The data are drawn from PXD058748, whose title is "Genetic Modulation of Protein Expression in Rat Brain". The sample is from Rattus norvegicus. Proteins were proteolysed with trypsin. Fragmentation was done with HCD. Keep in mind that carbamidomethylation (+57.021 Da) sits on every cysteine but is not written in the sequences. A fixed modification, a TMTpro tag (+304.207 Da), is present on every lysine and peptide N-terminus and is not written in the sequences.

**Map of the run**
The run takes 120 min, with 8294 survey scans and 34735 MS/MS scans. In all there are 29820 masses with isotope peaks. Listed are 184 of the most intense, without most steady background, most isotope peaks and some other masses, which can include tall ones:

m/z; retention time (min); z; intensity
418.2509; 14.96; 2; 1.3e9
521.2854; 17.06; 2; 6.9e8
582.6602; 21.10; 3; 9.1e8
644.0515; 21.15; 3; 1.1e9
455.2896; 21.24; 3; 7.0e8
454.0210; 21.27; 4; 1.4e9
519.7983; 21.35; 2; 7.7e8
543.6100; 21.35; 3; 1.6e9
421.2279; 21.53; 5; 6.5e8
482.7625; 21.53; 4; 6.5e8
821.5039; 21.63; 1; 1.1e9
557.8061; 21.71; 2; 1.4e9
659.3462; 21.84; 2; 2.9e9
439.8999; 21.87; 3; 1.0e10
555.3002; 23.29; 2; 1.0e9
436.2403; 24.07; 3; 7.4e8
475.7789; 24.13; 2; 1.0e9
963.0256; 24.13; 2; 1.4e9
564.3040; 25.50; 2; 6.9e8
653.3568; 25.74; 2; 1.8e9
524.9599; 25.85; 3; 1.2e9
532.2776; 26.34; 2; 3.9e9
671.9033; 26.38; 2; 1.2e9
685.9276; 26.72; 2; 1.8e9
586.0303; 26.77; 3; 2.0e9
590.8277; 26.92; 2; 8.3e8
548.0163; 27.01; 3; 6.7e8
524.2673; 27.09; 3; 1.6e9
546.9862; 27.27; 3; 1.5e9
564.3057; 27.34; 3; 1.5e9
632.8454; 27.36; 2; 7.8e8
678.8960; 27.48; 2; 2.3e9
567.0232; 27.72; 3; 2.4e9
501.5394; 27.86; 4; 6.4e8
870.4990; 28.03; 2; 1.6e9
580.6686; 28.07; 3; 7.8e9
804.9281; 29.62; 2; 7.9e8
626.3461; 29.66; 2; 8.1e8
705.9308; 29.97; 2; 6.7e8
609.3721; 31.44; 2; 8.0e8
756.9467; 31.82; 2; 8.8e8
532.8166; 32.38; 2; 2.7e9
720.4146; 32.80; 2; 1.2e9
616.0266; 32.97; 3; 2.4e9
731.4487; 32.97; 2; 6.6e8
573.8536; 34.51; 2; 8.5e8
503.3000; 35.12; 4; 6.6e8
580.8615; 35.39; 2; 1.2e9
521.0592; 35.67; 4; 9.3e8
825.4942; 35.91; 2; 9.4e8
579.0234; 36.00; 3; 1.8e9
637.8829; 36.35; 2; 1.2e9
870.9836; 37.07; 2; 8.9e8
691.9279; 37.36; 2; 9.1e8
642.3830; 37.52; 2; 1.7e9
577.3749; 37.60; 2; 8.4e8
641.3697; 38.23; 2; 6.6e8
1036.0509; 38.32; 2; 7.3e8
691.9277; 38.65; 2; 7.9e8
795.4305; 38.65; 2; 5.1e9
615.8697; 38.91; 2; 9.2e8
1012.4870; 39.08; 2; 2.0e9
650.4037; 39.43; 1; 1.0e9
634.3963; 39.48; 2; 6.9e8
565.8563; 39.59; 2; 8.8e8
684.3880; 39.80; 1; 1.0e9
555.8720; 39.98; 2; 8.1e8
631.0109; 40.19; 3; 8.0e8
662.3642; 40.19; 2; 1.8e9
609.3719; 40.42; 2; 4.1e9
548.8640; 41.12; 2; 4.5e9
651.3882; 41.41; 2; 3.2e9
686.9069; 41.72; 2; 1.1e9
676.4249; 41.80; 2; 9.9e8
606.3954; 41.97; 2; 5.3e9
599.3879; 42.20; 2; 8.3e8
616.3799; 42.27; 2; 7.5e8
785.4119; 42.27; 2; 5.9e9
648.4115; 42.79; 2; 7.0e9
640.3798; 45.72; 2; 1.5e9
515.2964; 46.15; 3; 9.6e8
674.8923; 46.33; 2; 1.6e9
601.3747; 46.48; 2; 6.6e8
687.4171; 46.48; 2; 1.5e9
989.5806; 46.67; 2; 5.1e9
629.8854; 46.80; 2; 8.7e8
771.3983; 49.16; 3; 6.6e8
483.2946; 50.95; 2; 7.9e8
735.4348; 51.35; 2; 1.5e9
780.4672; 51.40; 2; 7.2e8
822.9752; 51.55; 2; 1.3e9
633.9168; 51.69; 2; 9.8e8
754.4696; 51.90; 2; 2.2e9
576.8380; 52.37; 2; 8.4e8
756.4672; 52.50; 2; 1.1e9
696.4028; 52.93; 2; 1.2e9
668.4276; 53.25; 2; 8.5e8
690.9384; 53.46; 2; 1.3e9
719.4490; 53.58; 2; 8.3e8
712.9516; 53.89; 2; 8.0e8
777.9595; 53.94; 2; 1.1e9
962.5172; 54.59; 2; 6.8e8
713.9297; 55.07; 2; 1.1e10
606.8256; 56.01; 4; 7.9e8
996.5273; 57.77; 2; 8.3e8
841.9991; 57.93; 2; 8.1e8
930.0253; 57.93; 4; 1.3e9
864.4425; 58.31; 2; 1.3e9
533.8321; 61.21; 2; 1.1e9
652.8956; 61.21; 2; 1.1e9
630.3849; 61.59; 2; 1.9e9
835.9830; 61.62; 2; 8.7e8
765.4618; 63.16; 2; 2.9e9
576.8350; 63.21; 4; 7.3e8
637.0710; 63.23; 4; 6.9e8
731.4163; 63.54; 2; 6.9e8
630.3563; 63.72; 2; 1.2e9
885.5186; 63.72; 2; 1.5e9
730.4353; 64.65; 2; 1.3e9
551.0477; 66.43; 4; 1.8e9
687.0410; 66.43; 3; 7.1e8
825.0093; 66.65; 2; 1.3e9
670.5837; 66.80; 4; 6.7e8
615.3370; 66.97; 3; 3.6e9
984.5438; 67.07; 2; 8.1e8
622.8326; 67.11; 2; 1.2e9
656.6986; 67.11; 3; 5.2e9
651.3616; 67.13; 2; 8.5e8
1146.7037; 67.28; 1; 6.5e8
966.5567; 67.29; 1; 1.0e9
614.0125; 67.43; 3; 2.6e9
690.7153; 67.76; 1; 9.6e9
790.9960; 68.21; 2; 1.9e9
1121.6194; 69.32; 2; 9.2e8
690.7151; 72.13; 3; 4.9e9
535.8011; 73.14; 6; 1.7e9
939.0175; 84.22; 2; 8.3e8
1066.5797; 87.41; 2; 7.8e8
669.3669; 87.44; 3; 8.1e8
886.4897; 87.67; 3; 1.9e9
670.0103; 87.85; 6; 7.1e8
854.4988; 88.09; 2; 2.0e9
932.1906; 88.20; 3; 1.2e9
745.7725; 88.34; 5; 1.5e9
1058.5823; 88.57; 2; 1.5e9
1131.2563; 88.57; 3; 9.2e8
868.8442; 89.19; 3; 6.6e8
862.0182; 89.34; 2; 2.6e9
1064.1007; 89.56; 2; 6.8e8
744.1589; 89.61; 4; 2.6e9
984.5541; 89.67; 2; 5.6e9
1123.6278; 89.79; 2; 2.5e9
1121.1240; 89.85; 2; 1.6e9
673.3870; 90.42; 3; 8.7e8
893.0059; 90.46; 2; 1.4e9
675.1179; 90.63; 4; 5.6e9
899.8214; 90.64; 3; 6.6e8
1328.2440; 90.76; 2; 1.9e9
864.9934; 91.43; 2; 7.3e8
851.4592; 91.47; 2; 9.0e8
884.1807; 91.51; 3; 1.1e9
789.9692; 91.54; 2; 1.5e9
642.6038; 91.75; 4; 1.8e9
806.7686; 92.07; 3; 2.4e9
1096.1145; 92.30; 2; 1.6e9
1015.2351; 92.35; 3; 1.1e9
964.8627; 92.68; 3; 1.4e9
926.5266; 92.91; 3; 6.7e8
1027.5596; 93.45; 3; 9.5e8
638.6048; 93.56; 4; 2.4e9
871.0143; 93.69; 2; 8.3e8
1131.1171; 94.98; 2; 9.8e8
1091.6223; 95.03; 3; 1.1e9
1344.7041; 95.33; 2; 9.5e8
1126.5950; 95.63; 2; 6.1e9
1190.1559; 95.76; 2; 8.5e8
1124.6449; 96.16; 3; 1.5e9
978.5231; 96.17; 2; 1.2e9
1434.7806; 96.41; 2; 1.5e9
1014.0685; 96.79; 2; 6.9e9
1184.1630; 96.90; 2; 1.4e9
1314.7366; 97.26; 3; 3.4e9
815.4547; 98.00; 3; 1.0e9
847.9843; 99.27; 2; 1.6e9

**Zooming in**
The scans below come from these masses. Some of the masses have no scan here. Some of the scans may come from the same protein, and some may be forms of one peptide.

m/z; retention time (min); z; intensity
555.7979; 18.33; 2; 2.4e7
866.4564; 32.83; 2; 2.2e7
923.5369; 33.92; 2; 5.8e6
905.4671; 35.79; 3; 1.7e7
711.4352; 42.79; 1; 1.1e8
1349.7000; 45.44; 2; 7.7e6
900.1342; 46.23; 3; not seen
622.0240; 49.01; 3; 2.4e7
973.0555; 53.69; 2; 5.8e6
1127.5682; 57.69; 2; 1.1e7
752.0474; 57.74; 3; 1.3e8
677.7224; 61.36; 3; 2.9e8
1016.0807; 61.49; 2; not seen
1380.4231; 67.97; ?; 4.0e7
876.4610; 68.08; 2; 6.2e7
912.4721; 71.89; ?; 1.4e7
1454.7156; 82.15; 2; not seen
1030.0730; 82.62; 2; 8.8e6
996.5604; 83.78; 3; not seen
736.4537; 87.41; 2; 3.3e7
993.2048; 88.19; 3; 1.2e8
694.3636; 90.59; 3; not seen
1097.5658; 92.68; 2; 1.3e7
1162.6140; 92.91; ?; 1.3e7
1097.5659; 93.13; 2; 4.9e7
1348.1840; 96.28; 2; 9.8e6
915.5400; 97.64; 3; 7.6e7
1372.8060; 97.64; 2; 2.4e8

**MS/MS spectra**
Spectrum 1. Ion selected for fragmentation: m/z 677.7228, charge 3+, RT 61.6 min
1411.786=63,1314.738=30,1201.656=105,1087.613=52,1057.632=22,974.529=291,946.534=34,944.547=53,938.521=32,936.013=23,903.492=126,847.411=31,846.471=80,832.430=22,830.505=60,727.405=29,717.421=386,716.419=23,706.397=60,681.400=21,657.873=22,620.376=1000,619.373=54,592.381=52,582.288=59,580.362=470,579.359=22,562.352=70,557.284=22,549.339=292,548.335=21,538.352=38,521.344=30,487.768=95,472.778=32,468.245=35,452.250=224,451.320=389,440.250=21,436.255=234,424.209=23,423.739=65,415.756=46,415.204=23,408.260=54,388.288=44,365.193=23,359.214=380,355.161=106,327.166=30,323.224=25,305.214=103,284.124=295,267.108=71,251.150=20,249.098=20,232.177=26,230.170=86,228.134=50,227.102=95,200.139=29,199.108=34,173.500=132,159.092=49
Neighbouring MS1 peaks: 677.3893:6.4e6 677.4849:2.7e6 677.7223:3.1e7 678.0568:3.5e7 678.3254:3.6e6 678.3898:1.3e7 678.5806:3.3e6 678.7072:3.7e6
Peptide call: MLAPEGALNIHEK, 99%
Peak annotations:
ion	m/z
int. PE-CO	199.108
int. LN-CO	200.139
int. PE	227.102
int. LN	228.134
int. HE-H2O	249.098
int. IH	251.150
int. HE	267.108
int. PEG	284.124
tag ion	305.214
int. APEG	355.161
y3^2	359.214
int. NIH	365.193
a1	408.260
y4^2	415.756
b1	436.255
y1	451.320
int. PEGAL	468.245
y5^2	472.778
a2	521.344
b2	549.339
y2-H2O	562.352
y2	580.362
int. PEGALN	582.288
a3	592.381
b3	620.376
y9^2	657.873
y10^2	706.397
b4	717.421
y4	830.505
b5	846.471
b6	903.492
y5	944.547
a7	946.534
b7	974.529
y6	1057.632
b8	1087.613
b9	1201.656
b10	1314.738
y10	1411.786

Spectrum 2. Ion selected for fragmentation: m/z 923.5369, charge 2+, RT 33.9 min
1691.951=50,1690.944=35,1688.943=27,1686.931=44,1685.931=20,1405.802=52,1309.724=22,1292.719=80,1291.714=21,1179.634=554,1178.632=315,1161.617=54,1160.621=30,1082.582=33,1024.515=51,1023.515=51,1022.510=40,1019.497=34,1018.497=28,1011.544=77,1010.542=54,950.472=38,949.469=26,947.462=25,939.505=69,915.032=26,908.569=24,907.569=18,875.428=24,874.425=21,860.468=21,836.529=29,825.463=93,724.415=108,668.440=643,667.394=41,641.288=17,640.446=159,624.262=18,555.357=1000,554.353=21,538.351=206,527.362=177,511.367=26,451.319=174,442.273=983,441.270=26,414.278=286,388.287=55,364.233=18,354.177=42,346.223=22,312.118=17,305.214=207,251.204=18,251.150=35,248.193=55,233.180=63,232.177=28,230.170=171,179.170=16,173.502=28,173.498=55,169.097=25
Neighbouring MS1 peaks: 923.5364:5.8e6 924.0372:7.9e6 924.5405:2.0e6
Peptide call: HLIPAANTGESK, 99%
Peak annotations:
ion	m/z
int. PA	169.097
tag ion	305.214
int. PAAN	354.177
a1	414.278
b1	442.273
y1	451.319
a2	527.362
y2	538.351
b2	555.357
a3	640.446
y3	667.394
b3	668.440
y4	724.415
y5	825.463
b5	836.529
b6	907.569
p-NH3^2	915.032
y6	939.505
y7	1010.542
y9-H2O	1160.621
y9	1178.632
y10	1291.714

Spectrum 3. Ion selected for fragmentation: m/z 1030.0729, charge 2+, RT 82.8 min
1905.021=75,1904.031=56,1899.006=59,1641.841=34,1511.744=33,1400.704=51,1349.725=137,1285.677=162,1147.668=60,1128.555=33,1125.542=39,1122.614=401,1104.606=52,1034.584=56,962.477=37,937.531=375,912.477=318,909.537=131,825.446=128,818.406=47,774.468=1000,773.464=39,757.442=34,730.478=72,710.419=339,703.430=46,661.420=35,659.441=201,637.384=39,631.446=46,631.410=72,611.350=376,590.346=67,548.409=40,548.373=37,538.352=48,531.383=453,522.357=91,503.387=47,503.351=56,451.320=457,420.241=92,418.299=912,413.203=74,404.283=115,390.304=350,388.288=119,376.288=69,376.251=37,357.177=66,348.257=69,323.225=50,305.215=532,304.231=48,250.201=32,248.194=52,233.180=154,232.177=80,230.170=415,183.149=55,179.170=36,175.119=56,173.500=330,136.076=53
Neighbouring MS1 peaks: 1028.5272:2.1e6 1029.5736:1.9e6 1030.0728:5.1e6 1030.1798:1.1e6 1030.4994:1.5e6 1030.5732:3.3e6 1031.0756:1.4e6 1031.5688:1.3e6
Peptide call: LLQDYPISDVCK, 99%
Peak annotations:
ion	m/z
immonium Y	136.076
tag ion	305.215
int. LQD	357.177
a1	390.304
int. PISD	413.203
b1	418.299
y1	451.320
a2	503.387
b2	531.383
y2	611.350
a3	631.446
b3	659.441
y3	710.419
b4-NH3	757.442
b4	774.468
y4	825.446
a5	909.537
y5	912.477
b5	937.531
b6	1034.584
y7-H2O	1104.606
y7	1122.614
b7	1147.668
y8	1285.677
b9	1349.725
y9	1400.704
y10-NH3	1511.744
y11	1641.841

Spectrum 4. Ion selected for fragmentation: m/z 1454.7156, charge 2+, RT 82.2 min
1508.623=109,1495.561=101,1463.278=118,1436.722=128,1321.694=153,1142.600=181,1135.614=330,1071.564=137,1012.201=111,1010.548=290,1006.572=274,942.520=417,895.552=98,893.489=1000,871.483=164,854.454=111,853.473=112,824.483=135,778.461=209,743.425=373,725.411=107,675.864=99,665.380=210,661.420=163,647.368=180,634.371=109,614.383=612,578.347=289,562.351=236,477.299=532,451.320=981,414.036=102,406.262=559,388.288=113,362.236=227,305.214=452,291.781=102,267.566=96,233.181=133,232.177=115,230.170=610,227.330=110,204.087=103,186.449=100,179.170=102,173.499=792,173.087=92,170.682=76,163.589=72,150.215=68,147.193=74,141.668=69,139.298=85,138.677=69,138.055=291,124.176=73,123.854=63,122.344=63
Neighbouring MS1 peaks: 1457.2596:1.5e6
Peptide call: TATSLDLEWDNSEAEAQEYK, 99%
Peak annotations:
ion	m/z
tag ion	305.214
b1	406.262
y1	451.320
b2	477.299
b3	578.347
y2	614.383
b4-H2O	647.368
b4	665.380
y3-H2O	725.411
y3	743.425
b5	778.461
y4-H2O	853.473
y4-NH3	854.454
y4	871.483
b6	893.489
y5	942.520
b7	1006.572
y6	1071.564
b8	1135.614
y7	1142.600
b9	1321.694
b10	1436.722

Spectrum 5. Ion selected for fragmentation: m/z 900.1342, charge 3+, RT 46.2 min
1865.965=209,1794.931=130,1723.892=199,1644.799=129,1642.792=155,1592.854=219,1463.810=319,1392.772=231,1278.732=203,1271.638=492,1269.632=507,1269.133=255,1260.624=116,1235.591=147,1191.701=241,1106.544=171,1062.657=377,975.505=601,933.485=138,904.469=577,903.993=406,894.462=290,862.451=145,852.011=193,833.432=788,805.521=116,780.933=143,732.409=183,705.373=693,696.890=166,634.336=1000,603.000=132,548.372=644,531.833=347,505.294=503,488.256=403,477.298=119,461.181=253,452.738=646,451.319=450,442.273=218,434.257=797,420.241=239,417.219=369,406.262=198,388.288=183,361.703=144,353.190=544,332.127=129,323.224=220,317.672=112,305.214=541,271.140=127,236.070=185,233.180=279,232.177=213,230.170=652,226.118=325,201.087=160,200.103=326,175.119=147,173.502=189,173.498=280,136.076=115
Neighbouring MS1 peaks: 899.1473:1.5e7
Peptide call: EAEAQAAMEANSEGSLTRPK, 99%
Peak annotations:
ion	m/z
int. AQ	200.103
int. AE	201.087
int. AQA	271.140
tag ion	305.214
int. AME	332.127
a1	406.262
b1	434.257
y1	451.319
a2	477.298
b2	505.294
y7^2	531.833
y2	548.372
b3	634.336
y10^2	696.890
b4	705.373
y11^2	732.409
y4	805.521
b5	833.432
y13^2	862.451
p-NH3^3	894.462
b6	904.469
y15^2	933.485
b7	975.505
y7	1062.657
b8	1106.544
y8	1191.701
b9	1235.591
y9	1278.732
y10	1392.772
y11	1463.810
y12	1592.854
y13	1723.892
y14	1794.931
y15	1865.965

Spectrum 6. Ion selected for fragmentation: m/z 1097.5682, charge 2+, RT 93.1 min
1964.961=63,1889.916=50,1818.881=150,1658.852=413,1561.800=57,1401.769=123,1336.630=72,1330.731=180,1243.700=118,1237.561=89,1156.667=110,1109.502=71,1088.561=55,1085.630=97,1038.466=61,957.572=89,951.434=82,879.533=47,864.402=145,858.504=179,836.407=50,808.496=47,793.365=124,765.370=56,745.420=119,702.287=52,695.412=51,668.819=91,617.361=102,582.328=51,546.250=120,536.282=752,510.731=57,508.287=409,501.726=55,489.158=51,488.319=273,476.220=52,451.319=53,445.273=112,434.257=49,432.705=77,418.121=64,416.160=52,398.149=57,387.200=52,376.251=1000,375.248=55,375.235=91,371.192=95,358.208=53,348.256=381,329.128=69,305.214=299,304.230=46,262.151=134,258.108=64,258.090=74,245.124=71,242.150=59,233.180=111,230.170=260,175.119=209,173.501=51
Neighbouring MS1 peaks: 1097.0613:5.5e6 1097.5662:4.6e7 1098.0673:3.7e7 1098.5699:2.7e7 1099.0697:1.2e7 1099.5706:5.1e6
Peptide call: ACPCASSAQVLQELLSR, 99%
Peak annotations:
ion	m/z
y1	175.119
int. LQ	242.150
y2-NH3	245.124
int. CP	258.090
int. QE	258.108
y2	262.151
tag ion	305.214
int. PCA	329.128
a1	348.256
y3-NH3	358.208
int. LQE	371.192
y3	375.235
b1	376.251
int. PCAS	416.160
int. CPC	418.121
y4	488.319
int. CPCA	489.158
a2	508.287
b2	536.282
y5	617.361
y6	745.420
a4	765.370
b4	793.365
a5	836.407
y7	858.504
b5	864.402
b6	951.434
y8	957.572
b7	1038.466
y9	1085.630
p-H2O^2	1088.561
b8	1109.502
y10	1156.667
b9	1237.561
y11	1243.700
y12	1330.731
b10	1336.630
y13	1401.769
y14	1561.800
y15	1658.852
y16	1818.881

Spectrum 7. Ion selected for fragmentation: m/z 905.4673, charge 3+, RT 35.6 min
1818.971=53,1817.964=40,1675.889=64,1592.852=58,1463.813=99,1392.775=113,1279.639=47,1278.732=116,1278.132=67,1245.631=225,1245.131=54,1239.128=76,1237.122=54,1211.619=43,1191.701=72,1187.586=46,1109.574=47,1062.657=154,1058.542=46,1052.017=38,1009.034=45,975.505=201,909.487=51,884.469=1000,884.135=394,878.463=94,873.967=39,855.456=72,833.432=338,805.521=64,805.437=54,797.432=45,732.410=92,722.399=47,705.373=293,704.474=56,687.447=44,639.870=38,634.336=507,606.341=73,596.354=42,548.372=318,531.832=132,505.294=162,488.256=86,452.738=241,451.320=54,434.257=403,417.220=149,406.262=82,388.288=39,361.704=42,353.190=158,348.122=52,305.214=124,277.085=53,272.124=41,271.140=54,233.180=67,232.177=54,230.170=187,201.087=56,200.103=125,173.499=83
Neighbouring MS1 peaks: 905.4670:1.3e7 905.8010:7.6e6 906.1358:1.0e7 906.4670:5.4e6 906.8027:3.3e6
Relative to scan 5, this peptide measures about 16.00 Da heavier. The peaks in common include scan 5's y7, y7^2, y8, y9, y10, y11, y11^2 and y12.
Peptide call: EAEAQAAM(+15.99)EANSEGSLTRPK, 99%
Peak annotations:
ion	m/z
int. AQ	200.103
int. AE	201.087
int. AQA	271.140
int. AEA	272.124
int. M(+15.99)E	277.085
tag ion	305.214
int. AM(+15.99)E	348.122
a1	406.262
b1	434.257
y1	451.320
b2	505.294
y7^2	531.832
y2	548.372
y8^2	596.354
a3	606.341
b3	634.336
y9^2	639.870
y3-NH3	687.447
y3	704.474
b4	705.373
y11^2	732.410
a5	805.437
y4	805.521
b5	833.432
p-CH4SO^3	884.135
p-CH4SO^3+i	884.469
b7	975.505
b8-CH4SO	1058.542
y7	1062.657
b9-CH4SO	1187.586
y8	1191.701
y9	1278.732
y10	1392.775
y11	1463.813
y12	1592.852
y13-CH4SO	1675.889
y15-CH4SO	1817.964
y15-CH4SO+i	1818.971

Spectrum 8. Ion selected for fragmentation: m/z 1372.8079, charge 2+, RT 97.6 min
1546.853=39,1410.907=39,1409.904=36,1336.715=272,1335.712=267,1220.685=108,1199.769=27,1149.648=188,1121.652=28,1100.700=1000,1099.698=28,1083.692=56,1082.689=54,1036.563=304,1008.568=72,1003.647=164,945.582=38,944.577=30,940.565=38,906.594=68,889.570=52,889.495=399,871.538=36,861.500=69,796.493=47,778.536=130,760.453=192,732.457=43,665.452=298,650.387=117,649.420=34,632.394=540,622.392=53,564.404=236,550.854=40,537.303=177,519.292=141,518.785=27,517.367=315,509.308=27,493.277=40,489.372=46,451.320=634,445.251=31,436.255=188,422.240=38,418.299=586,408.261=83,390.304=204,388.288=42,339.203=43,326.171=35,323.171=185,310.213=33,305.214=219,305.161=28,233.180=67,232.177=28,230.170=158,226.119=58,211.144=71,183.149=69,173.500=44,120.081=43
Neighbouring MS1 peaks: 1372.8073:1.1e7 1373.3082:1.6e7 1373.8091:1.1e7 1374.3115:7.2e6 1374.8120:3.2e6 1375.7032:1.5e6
Peptide call: LVDQEFLADPLVPPQLTIK, 99%
Peak annotations:
ion	m/z
immonium F	120.081
int. PL-CO	183.149
int. PL	211.144
int. PQ	226.119
tag ion	305.214
int. PLV	310.213
int. PPQ	323.171
int. DPL	326.171
int. PQL	339.203
a1	390.304
b1	418.299
int. VPPQ	422.240
int. PPQL	436.255
y1	451.320
a2	489.372
b2	517.367
int. PPQLT	537.303
y2	564.404
b3	632.394
int. PPQLTI	650.387
y3	665.452
a4	732.457
b4	760.453
y4	778.536
a5	861.500
b5	889.495
y5-NH3	889.570
y5	906.594
y6	1003.647
a6	1008.568
b6	1036.563
y7-H2O	1082.689
y7-H2O+i	1083.692
y7	1100.700
a7	1121.652
b7	1149.648
y8	1199.769
b8	1220.685
b9	1335.712
b9+i	1336.715
y10	1409.904
y10+i	1410.907

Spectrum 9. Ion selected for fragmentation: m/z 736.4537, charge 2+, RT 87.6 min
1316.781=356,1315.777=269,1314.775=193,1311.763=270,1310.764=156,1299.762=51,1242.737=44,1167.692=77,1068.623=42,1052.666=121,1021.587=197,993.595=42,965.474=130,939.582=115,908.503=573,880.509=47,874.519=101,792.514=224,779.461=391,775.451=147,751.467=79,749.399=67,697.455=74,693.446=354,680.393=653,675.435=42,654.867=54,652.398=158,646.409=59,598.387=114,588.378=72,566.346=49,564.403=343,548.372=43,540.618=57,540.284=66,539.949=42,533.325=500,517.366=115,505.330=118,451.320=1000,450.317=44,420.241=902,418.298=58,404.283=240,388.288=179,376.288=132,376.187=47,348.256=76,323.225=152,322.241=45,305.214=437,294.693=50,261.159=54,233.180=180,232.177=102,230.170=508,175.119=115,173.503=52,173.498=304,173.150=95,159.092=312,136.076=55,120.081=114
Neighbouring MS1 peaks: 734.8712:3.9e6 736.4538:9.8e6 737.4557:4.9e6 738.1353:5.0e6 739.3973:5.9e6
Peptide call: DLFVELK, 99%
Peak annotations:
ion	m/z
immonium F	120.081
int. LF	261.159
tag ion	305.214
int. FVE	376.187
b1	420.241
y1	451.320
a2	505.330
b2	533.325
y2	564.403
a3	652.398
y3-H2O	675.435
b3	680.393
y3	693.446
a4	751.467
b4	779.461
y4	792.514
a5	880.509
b5	908.503
y5	939.582
a6	993.595
b6	1021.587
y6	1052.666

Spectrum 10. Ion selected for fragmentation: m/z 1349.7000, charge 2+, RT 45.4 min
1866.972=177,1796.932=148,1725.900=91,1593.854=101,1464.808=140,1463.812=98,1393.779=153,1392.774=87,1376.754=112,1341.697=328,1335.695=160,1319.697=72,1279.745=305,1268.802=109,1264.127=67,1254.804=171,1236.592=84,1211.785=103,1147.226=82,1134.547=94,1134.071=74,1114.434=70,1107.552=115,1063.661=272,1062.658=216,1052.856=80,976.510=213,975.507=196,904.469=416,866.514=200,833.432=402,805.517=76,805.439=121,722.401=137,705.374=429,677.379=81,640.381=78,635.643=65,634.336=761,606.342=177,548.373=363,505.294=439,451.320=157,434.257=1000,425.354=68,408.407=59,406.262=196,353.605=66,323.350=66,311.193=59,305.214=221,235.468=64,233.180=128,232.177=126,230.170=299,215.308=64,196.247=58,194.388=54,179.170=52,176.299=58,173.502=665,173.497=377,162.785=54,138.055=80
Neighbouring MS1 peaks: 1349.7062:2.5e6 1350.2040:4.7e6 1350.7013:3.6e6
The same neutral mass as scan 5, in a different charge state. Shared peaks include that scan's b6, b7, y1, y2, y4, y7, y10 and y11.
Peptide call: EAEAQAAMEANSEGSLTRPK, 99%
Peak annotations:
ion	m/z
tag ion	305.214
a1	406.262
b1	434.257
y1	451.320
b2	505.294
y2	548.373
a3	606.342
b3	634.336
a4	677.379
b4	705.374
a5	805.439
y4	805.517
b5	833.432
b6	904.469
b7	975.507
b7+i	976.510
y7	1062.658
y7+i	1063.661
y10	1392.774
y11	1463.812
y11+i	1464.808

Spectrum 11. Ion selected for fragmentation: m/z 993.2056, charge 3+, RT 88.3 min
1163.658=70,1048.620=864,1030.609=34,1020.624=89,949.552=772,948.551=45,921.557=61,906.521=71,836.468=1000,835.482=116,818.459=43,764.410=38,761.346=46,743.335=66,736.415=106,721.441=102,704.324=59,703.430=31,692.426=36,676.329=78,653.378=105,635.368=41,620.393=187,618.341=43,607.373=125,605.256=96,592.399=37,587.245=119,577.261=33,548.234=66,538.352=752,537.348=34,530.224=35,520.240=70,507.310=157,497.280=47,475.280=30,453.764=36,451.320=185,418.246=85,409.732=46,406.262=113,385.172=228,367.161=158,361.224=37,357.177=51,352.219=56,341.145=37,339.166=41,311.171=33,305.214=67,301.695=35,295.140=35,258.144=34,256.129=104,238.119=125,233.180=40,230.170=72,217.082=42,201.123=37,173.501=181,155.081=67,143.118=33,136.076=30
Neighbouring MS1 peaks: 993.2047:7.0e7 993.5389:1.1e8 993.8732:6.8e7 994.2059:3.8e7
Peptide call: TTLTDLVPGTEYGVGISAVM(+15.99)NSK, 90%
Peak annotations:
ion	m/z
immonium Y	136.076
int. PG	155.081
int. IS	201.123
int. TD	217.082
int. PGT-H2O	238.119
int. PGT	256.129
int. GIS	258.144
tag ion	305.214
int. PGTE	385.172
b1	406.262
y1	451.320
b2	507.310
y2	538.352
int. PGTEY	548.234
a3	592.399
int. PGTEYG	605.256
b3	620.393
y3-NH3	635.368
b4-H2O	703.430
b4	721.441
y12-H2O^2	764.410
b5-H2O	818.459
b5	836.468
a6	921.557
b6	949.552
a7	1020.624
b7-H2O	1030.609
b7	1048.620

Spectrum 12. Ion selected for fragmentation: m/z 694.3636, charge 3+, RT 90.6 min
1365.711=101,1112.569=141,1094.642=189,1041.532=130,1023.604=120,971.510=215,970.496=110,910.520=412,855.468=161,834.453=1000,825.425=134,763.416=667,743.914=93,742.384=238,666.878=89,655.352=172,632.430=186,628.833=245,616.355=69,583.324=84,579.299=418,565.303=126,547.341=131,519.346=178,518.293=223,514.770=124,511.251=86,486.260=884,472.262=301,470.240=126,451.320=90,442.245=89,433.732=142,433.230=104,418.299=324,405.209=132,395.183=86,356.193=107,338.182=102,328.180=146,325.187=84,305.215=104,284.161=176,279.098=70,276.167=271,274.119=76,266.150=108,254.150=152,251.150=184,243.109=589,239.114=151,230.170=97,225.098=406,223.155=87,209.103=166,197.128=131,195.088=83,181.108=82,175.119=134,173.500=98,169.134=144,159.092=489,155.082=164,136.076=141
Peptide call: LETDAHWVPVSWLHS, 99%
Peak annotations:
ion	m/z
immonium W	159.092
int. VP-CO	169.134
int. AH-CO	181.108
int. VP	197.128
int. AH	209.103
int. LH-CO	223.155
y2-H2O	225.098
y2	243.109
int. LH	251.150
int. PVS-H2O	266.150
int. SW	274.119
int. PVS	284.161
tag ion	305.215
y3-H2O	338.182
y3	356.193
int. AHW	395.183
b1	418.299
int. PVSW	470.240
b6^2	486.260
a2	519.346
b2	547.341
b7^2	579.299
int. PVSWL	583.324
b8^2	628.833
b4	763.416
y7	825.425
b5	834.453
b6	971.510

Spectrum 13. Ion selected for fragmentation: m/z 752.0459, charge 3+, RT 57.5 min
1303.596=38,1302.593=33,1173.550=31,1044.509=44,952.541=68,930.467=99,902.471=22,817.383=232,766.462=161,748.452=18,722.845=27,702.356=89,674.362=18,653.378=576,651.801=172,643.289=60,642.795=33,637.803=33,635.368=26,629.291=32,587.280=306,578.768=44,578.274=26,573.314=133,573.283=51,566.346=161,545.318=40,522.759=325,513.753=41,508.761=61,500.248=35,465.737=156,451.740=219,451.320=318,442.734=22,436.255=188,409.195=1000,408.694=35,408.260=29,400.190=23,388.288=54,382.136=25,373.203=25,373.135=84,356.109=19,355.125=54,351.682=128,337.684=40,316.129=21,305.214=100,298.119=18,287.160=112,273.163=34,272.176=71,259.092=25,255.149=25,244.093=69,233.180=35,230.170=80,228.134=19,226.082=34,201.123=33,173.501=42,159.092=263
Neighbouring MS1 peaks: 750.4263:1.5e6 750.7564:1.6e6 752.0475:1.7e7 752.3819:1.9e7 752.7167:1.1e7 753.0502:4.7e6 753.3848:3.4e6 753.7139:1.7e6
Peptide call: MHEDINEEWISDK, 99%
Peak annotations:
ion	m/z
immonium W	159.092
int. IS	201.123
int. NE-H2O	226.082
int. IN	228.134
int. NE	244.093
int. EE	259.092
b2^2	287.160
int. EW-H2O	298.119
tag ion	305.214
int. EW	316.129
b3^2	351.682
int. NEE-H2O	355.125
int. NEE	373.135
int. HED	382.136
b4-H2O^2	400.190
a1	408.260
b4^2	409.195
b1	436.255
y1	451.320
b5^2	465.737
b6-H2O^2	513.753
b6^2	522.759
a2	545.318
y2	566.346
b2	573.314
b7-H2O^2	578.274
b7-NH3^2	578.768
b7^2	587.280
y3-H2O	635.368
b8-H2O^2	642.795
b8-NH3^2	643.289
b8^2	651.801
y3	653.378
a3	674.362
b3	702.356
y4-H2O	748.452
y4	766.462
b4	817.383
a5	902.471
b5	930.467
y5	952.541
b6	1044.509
b7	1173.550
b8	1302.593
b8+i	1303.596

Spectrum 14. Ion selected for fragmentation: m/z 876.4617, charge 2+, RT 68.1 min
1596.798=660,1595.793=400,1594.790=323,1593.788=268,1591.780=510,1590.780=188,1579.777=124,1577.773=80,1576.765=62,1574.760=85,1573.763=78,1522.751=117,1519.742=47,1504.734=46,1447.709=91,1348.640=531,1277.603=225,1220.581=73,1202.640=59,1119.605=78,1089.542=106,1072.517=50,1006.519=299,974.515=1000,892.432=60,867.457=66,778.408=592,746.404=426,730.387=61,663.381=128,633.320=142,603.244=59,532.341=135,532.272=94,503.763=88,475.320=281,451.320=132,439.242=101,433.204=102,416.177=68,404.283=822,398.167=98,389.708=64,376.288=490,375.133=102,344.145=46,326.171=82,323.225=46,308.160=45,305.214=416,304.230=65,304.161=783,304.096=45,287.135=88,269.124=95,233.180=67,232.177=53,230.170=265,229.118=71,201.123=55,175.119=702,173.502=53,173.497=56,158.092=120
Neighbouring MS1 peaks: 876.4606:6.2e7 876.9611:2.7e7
Peptide call: VAGMDVELTVEER, 99%
Peak annotations:
ion	m/z
y1-NH3	158.092
y1	175.119
int. TV	201.123
int. VE	229.118
y2-NH3	287.135
int. GMD	304.096
y2	304.161
tag ion	305.214
int. DVE	344.145
int. AGMD	375.133
a1	376.288
b1	404.283
y3-NH3	416.177
y3	433.204
b2	475.320
y4	532.272
b3	532.341
y5	633.320
b4	663.381
y6	746.404
b5	778.408
p-H2O^2	867.457
y8	974.515
b7	1006.519
y9-NH3	1072.517
y9	1089.542
b8	1119.605
b9-H2O	1202.640
y10	1220.581
y11	1277.603
y12	1348.640

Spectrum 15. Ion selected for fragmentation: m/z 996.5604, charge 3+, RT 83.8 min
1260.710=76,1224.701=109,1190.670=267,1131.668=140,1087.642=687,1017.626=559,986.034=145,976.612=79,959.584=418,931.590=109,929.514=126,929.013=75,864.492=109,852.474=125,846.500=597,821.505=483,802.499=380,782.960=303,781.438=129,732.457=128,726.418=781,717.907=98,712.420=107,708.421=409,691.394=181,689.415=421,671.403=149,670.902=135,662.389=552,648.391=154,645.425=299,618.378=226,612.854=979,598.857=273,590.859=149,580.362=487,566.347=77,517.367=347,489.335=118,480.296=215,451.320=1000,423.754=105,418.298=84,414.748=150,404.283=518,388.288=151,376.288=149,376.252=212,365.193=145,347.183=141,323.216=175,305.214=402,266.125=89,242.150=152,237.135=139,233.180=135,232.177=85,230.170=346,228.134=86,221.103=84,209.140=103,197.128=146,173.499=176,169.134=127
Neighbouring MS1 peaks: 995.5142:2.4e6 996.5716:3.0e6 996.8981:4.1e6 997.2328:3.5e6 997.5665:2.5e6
Peptide call: VLQSNIQHVQLYENPVLQEK, 99%
Peak annotations:
ion	m/z
int. PV-CO	169.134
int. PV	197.128
int. HV-CO	209.140
int. NI	228.134
int. HV	237.135
int. LQ	242.150
int. QH	266.125
tag ion	305.214
int. QHV	365.193
a1	376.288
b1	404.283
y1	451.320
b2	517.367
y2	580.362
b8^2	612.854
b3	645.425
b9^2	662.389
y3-NH3	691.394
y3	708.421
b10-NH3^2	717.907
b10^2	726.418
b4	732.457
b11^2	782.960
y4	821.505
b5	846.500
b12^2	864.492
b13^2	929.013
b13^2+i	929.514
a6	931.590
b6	959.584
b14^2	986.034
y6	1017.626
b7	1087.642
y7	1131.668
b8	1224.701
y8	1260.710

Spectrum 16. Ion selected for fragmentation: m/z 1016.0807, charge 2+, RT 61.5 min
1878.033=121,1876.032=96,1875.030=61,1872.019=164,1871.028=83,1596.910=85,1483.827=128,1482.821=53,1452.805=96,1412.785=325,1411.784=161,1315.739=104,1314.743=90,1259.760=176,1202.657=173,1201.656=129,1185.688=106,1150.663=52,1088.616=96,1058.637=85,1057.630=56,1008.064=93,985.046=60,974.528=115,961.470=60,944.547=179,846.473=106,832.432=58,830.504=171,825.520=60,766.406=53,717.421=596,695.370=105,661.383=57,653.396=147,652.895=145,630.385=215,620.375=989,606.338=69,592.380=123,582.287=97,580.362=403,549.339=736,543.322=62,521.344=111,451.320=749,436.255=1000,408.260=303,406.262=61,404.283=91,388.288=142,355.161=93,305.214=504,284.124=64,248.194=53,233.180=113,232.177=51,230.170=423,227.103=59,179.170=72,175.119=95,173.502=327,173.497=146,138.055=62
The same neutral mass as scan 1, at another charge and at about the same time. The peaks in common include that scan's b9, b10, y1, y2, y4, y5, y6 and y10.
Peptide call: MLAPEGALNIHEK, 99%
Peak annotations:
ion	m/z
int. PE	227.103
int. PEG	284.124
tag ion	305.214
int. APEG	355.161
a1	408.260
b1	436.255
y1	451.320
a2	521.344
b2	549.339
y2	580.362
int. PEGALN	582.287
a3	592.380
b3	620.375
b4	717.421
y4	830.504
b5	846.473
y5	944.547
b7	974.528
y6	1057.630
y8	1185.688
b9	1201.656
b9+i	1202.657
b10	1314.743
b10+i	1315.739
y10	1411.784
y11	1482.821

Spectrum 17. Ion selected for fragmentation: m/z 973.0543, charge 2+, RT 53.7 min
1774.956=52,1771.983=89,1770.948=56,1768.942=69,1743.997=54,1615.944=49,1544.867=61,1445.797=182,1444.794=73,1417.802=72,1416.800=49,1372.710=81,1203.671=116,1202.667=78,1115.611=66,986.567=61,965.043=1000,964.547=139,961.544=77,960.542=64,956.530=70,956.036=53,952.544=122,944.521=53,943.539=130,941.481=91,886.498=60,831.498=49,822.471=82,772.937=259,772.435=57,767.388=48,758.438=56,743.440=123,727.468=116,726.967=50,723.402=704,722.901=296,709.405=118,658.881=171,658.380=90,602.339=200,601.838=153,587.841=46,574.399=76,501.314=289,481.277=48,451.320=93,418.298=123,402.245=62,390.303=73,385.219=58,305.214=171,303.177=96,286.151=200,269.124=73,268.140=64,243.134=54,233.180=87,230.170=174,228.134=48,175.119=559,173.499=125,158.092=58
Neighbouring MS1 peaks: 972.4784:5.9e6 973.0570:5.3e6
Peptide call: IRQEEIEIEVVQR, 99%
Peak annotations:
ion	m/z
y1-NH3	158.092
y1	175.119
y2-NH3	286.151
y2	303.177
tag ion	305.214
y3-NH3	385.219
a1	390.303
y3	402.245
b1	418.298
y4	501.314
b2	574.399
b7^2	601.838
b7^2+i	602.339
b8^2	658.380
b9^2	722.901
y6	743.440
b10^2	772.435
b4	831.498
b5	960.542
b5+i	961.544
p-NH3^2	964.547
b7	1202.667
b7+i	1203.671
a9	1416.800
a9+i	1417.802
b9	1444.794

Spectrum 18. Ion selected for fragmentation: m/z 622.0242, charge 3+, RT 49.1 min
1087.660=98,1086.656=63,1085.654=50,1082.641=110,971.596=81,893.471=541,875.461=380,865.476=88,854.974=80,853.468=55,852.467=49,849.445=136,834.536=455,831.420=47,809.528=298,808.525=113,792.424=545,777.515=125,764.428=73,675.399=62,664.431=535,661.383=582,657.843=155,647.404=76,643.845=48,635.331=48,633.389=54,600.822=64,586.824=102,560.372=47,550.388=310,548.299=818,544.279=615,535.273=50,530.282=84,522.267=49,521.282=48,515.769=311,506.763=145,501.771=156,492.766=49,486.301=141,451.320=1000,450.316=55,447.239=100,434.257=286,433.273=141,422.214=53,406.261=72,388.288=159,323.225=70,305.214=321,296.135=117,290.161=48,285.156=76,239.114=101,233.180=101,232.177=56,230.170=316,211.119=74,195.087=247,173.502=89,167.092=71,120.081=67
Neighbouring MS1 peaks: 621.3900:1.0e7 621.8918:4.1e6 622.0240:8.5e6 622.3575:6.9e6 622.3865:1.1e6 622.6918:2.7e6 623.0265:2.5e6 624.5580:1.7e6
Peptide call: QDLMTHGINVK, 99%
Peak annotations:
ion	m/z
int. HG-CO	167.092
int. HG	195.087
int. TH-CO	211.119
int. TH	239.114
int. GIN	285.156
int. THG	296.135
tag ion	305.214
int. HGIN	422.214
b1	433.273
y1	451.320
y6^2	486.301
b6-H2O^2	506.763
b6^2	515.769
b7-H2O^2	535.273
b7^2	544.279
b2	548.299
y2	550.388
b8^2	600.822
a3	633.389
y3-NH3	647.404
b9^2	657.843
b3	661.383
y3	664.431
a4	764.428
y4	777.515
b4	792.424
y5	834.536
a5	865.476
b5-H2O	875.461
b5	893.471
y6	971.596

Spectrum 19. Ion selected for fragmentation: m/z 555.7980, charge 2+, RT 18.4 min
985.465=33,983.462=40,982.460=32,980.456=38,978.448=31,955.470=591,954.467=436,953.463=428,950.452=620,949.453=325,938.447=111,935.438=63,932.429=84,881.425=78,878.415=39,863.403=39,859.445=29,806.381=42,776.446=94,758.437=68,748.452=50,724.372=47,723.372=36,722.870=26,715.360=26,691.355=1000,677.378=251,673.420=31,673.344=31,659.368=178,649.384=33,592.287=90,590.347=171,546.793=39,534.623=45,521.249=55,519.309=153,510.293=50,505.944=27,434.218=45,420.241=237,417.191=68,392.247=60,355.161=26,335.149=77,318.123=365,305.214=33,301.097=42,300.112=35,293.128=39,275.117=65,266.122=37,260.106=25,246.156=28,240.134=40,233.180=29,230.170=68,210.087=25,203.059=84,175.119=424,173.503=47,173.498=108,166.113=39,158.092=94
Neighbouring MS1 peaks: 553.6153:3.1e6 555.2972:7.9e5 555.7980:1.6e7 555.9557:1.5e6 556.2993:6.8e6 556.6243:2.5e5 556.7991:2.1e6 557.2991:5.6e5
Peptide call: DVASVCR, 99%
Peak annotations:
ion	m/z
y1-NH3	158.092
y1	175.119
int. VC	260.106
tag ion	305.214
y2-NH3	318.123
y2	335.149
a1	392.247
y3-NH3	417.191
b1	420.241
y3	434.218
b2	519.309
y4	521.249
p-H2O^2	546.793
b3	590.347
y5	592.287
a4	649.384
b4-H2O	659.368
y6-H2O	673.344
b4	677.378
y6	691.355
a5	748.452
b5-H2O	758.437
b5	776.446

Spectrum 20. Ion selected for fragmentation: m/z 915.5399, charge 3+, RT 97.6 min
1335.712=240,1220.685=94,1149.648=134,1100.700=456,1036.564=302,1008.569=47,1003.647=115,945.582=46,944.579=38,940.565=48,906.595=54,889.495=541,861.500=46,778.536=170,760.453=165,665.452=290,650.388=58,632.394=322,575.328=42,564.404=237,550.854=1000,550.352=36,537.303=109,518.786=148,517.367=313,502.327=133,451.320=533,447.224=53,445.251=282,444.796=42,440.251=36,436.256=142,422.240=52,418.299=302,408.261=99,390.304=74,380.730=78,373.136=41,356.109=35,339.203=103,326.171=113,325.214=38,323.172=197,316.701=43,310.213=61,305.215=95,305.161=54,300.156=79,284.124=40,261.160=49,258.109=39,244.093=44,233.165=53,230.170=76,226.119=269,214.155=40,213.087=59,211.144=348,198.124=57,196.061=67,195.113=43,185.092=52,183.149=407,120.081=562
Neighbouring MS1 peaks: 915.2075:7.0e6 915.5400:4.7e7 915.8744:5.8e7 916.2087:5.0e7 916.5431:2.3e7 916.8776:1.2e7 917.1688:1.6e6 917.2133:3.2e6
The same neutral mass as scan 8, in a different charge state and at about the same time. The peaks in common include that scan's b9, y1, y2, y3, y4, y5, y6 and y7.
Peptide call: LVDQEFLADPLVPPQLTIK, 99%
Peak annotations:
ion	m/z
immonium F	120.081
int. PL-CO	183.149
int. DP-CO	185.092
int. PP	195.113
int. PQ-CO	198.124
int. PL	211.144
int. DP	213.087
int. PQ	226.119
int. FL-CO	233.165
int. DQ	244.093
int. QE	258.109
int. FL	261.160
int. ADP	284.124
int. LAD	300.156
tag ion	305.215
int. PLV	310.213
int. PPQ	323.172
int. DPL	326.171
int. PQL	339.203
int. DQE	373.136
a1	390.304
b1	418.299
int. VPPQ	422.240
int. PPQL	436.256
int. PQLT	440.251
y5-H2O^2	444.796
int. FLAD	447.224
y1	451.320
y6^2	502.327
b2	517.367
int. PPQLT	537.303
y7^2	550.854
y2	564.404
b3	632.394
int. PPQLTI	650.388
y3	665.452
b4	760.453
y4	778.536
a5	861.500
b5	889.495
y5	906.595
y6	1003.647
a6	1008.569
b6	1036.564
y7	1100.700
b7	1149.648
b8	1220.685
b9	1335.712

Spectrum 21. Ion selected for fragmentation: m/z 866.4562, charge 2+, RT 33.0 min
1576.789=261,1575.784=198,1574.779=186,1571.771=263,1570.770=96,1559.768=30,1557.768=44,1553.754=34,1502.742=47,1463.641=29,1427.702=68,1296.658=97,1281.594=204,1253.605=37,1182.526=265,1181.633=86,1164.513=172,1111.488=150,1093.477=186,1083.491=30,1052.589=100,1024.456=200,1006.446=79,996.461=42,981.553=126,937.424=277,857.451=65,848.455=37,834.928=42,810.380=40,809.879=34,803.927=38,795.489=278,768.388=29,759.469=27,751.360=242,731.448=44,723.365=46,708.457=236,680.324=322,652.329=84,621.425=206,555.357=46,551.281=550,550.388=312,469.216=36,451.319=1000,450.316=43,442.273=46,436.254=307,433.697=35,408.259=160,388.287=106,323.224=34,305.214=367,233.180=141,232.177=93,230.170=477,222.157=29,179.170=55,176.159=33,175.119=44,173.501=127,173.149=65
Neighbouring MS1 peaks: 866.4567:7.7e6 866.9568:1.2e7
Peptide call: MDEADASSAVK, 99%
Peak annotations:
ion	m/z
tag ion	305.214
a1	408.259
b1	436.254
y1	451.319
y2	550.388
b2	551.281
y3	621.425
a3	652.329
b3	680.324
y4	708.457
a4	723.365
b4	751.360
y5	795.489
p-H2O^2	857.451
b6	937.424
y7	981.553
a7	996.461
b7-H2O	1006.446
b7	1024.456
y8	1052.589
a8	1083.491
b8-H2O	1093.477
b8	1111.488
b9-H2O	1164.513
y9	1181.633
b9	1182.526
a10	1253.605
b10	1281.594
y10	1296.658

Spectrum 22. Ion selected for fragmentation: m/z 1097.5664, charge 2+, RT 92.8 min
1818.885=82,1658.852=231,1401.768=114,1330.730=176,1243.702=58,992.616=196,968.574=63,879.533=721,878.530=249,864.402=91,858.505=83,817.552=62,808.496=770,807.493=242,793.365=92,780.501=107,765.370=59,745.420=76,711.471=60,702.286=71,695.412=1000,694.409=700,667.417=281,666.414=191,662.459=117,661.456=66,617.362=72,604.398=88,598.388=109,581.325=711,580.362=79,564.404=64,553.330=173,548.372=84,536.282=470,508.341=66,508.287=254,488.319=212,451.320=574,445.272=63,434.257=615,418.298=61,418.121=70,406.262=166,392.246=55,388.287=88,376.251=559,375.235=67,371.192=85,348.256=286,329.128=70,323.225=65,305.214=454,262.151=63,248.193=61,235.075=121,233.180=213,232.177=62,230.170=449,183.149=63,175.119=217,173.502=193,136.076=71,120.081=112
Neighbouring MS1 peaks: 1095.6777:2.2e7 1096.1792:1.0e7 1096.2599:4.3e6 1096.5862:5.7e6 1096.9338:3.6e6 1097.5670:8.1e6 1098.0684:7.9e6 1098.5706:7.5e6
Same precursor as scan 6 and at about the same time. Recurring here: scan 6's y5, y6, y7, y11, y12, y13, y15 and y16.
Peptide call: ACPCASSAQVLQELLSR, 99%
Peak annotations:
ion	m/z
y1	175.119
y2	262.151
tag ion	305.214
int. PCA	329.128
a1	348.256
int. LQE	371.192
y3	375.235
b1	376.251
int. CPC	418.121
y4	488.319
a2	508.287
b2	536.282
y5	617.362
y6	745.420
a4	765.370
b4	793.365
y7	858.505
b5	864.402
y11	1243.702
y12	1330.730
y13	1401.768
y15	1658.852
y16	1818.885

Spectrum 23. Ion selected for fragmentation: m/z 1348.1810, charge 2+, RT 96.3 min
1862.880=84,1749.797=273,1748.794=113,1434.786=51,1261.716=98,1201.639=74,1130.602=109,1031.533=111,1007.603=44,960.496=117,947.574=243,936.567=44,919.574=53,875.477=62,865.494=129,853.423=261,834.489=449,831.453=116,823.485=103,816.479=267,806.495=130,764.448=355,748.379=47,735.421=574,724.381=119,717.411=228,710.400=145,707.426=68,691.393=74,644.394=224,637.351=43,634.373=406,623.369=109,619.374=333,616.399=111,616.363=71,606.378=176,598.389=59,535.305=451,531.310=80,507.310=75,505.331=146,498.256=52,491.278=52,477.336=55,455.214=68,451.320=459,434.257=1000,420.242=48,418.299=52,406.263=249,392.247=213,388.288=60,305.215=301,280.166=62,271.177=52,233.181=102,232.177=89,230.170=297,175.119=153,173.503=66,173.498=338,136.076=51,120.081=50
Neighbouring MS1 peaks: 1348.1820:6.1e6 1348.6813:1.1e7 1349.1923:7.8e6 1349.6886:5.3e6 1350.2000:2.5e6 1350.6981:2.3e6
Peptide call: ETVTVLPGASFFSSDESFAMIR, 90%
Peak annotations:
ion	m/z
immonium F	120.081
y1	175.119
y2-NH3	271.177
tag ion	305.215
a1	406.263
b1	434.257
a2	507.310
b2	535.305
a3	606.378
b3-H2O	616.363
b3	634.373
y5	637.351
a4	707.426
b4-H2O	717.411
y6	724.381
b4	735.421
a5	806.495
b5-H2O	816.479
b5	834.489
y7	853.423
a6	919.574
b6	947.574
y16	1748.794

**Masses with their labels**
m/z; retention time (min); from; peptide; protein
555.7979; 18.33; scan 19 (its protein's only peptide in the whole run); DVASVCR; Mat2b (rests on one peptide)
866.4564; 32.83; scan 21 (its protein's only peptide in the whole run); MDEADASSAVK; Tardbp (rests on one peptide)
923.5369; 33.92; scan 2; HLIPAANTGESK; Ywhae
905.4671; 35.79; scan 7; EAEAQAAM(+15.99)EANSEGSLTRPK; Cplx1
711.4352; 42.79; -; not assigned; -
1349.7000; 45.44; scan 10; EAEAQAAMEANSEGSLTRPK; Cplx1
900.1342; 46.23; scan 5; EAEAQAAMEANSEGSLTRPK; Cplx1
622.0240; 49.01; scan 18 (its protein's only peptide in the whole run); QDLMTHGINVK; Cars2 (rests on one peptide)
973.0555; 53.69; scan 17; IRQEEIEIEVVQR; Flot2
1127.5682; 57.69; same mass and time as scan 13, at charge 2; MHEDINEEWISDK; Ndufs1
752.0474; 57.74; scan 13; MHEDINEEWISDK; Ndufs1
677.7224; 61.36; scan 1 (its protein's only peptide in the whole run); MLAPEGALNIHEK; Pitpna (rests on one peptide)
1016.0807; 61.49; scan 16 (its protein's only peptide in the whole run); MLAPEGALNIHEK; Pitpna (rests on one peptide)
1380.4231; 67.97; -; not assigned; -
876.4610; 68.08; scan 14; VAGMDVELTVEER; Ywhae
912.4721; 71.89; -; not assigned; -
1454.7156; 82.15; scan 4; TATSLDLEWDNSEAEAQEYK; Tnr
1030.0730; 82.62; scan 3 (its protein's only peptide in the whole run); LLQDYPISDVCK; Tbc1d13 (rests on one peptide)
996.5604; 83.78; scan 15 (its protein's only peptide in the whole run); VLQSNIQHVQLYENPVLQEK; Ngly1 (rests on one peptide)
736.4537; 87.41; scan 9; DLFVELK; Gpc4
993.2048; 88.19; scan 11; TTLTDLVPGTEYGVGISAVM(+15.99)NSK; Tnr
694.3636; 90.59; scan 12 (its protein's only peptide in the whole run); LETDAHWVPVSWLHS; Mpp7 (rests on one peptide)
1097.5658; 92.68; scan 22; ACPCASSAQVLQELLSR; Tnr
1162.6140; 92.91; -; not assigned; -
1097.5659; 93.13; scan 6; ACPCASSAQVLQELLSR; Tnr
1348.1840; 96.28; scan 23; ETVTVLPGASFFSSDESFAMIR; Oxct1
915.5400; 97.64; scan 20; LVDQEFLADPLVPPQLTIK; Ndufs1
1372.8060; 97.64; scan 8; LVDQEFLADPLVPPQLTIK; Ndufs1

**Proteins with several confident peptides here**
- Scans 2 and 14: 2 peptides of 14-3-3 protein epsilon (Ywhae, P62260). These scans cover residues 30-42 and 107-118 of its 255 residues.
- Scans 4, 6, 11 and 22: 3 peptides of Tenascin-R (Tnr, Q05546). These scans cover residues 124-140, 605-624 and 650-672 of its 1356 residues.
- Scans 8, 13 and 20: 2 peptides of NADH-ubiquinone oxidoreductase 75 kDa subunit, mitochondrial (Ndufs1, Q66HF1). These scans cover residues 277-289 and 674-692 of its 727 residues.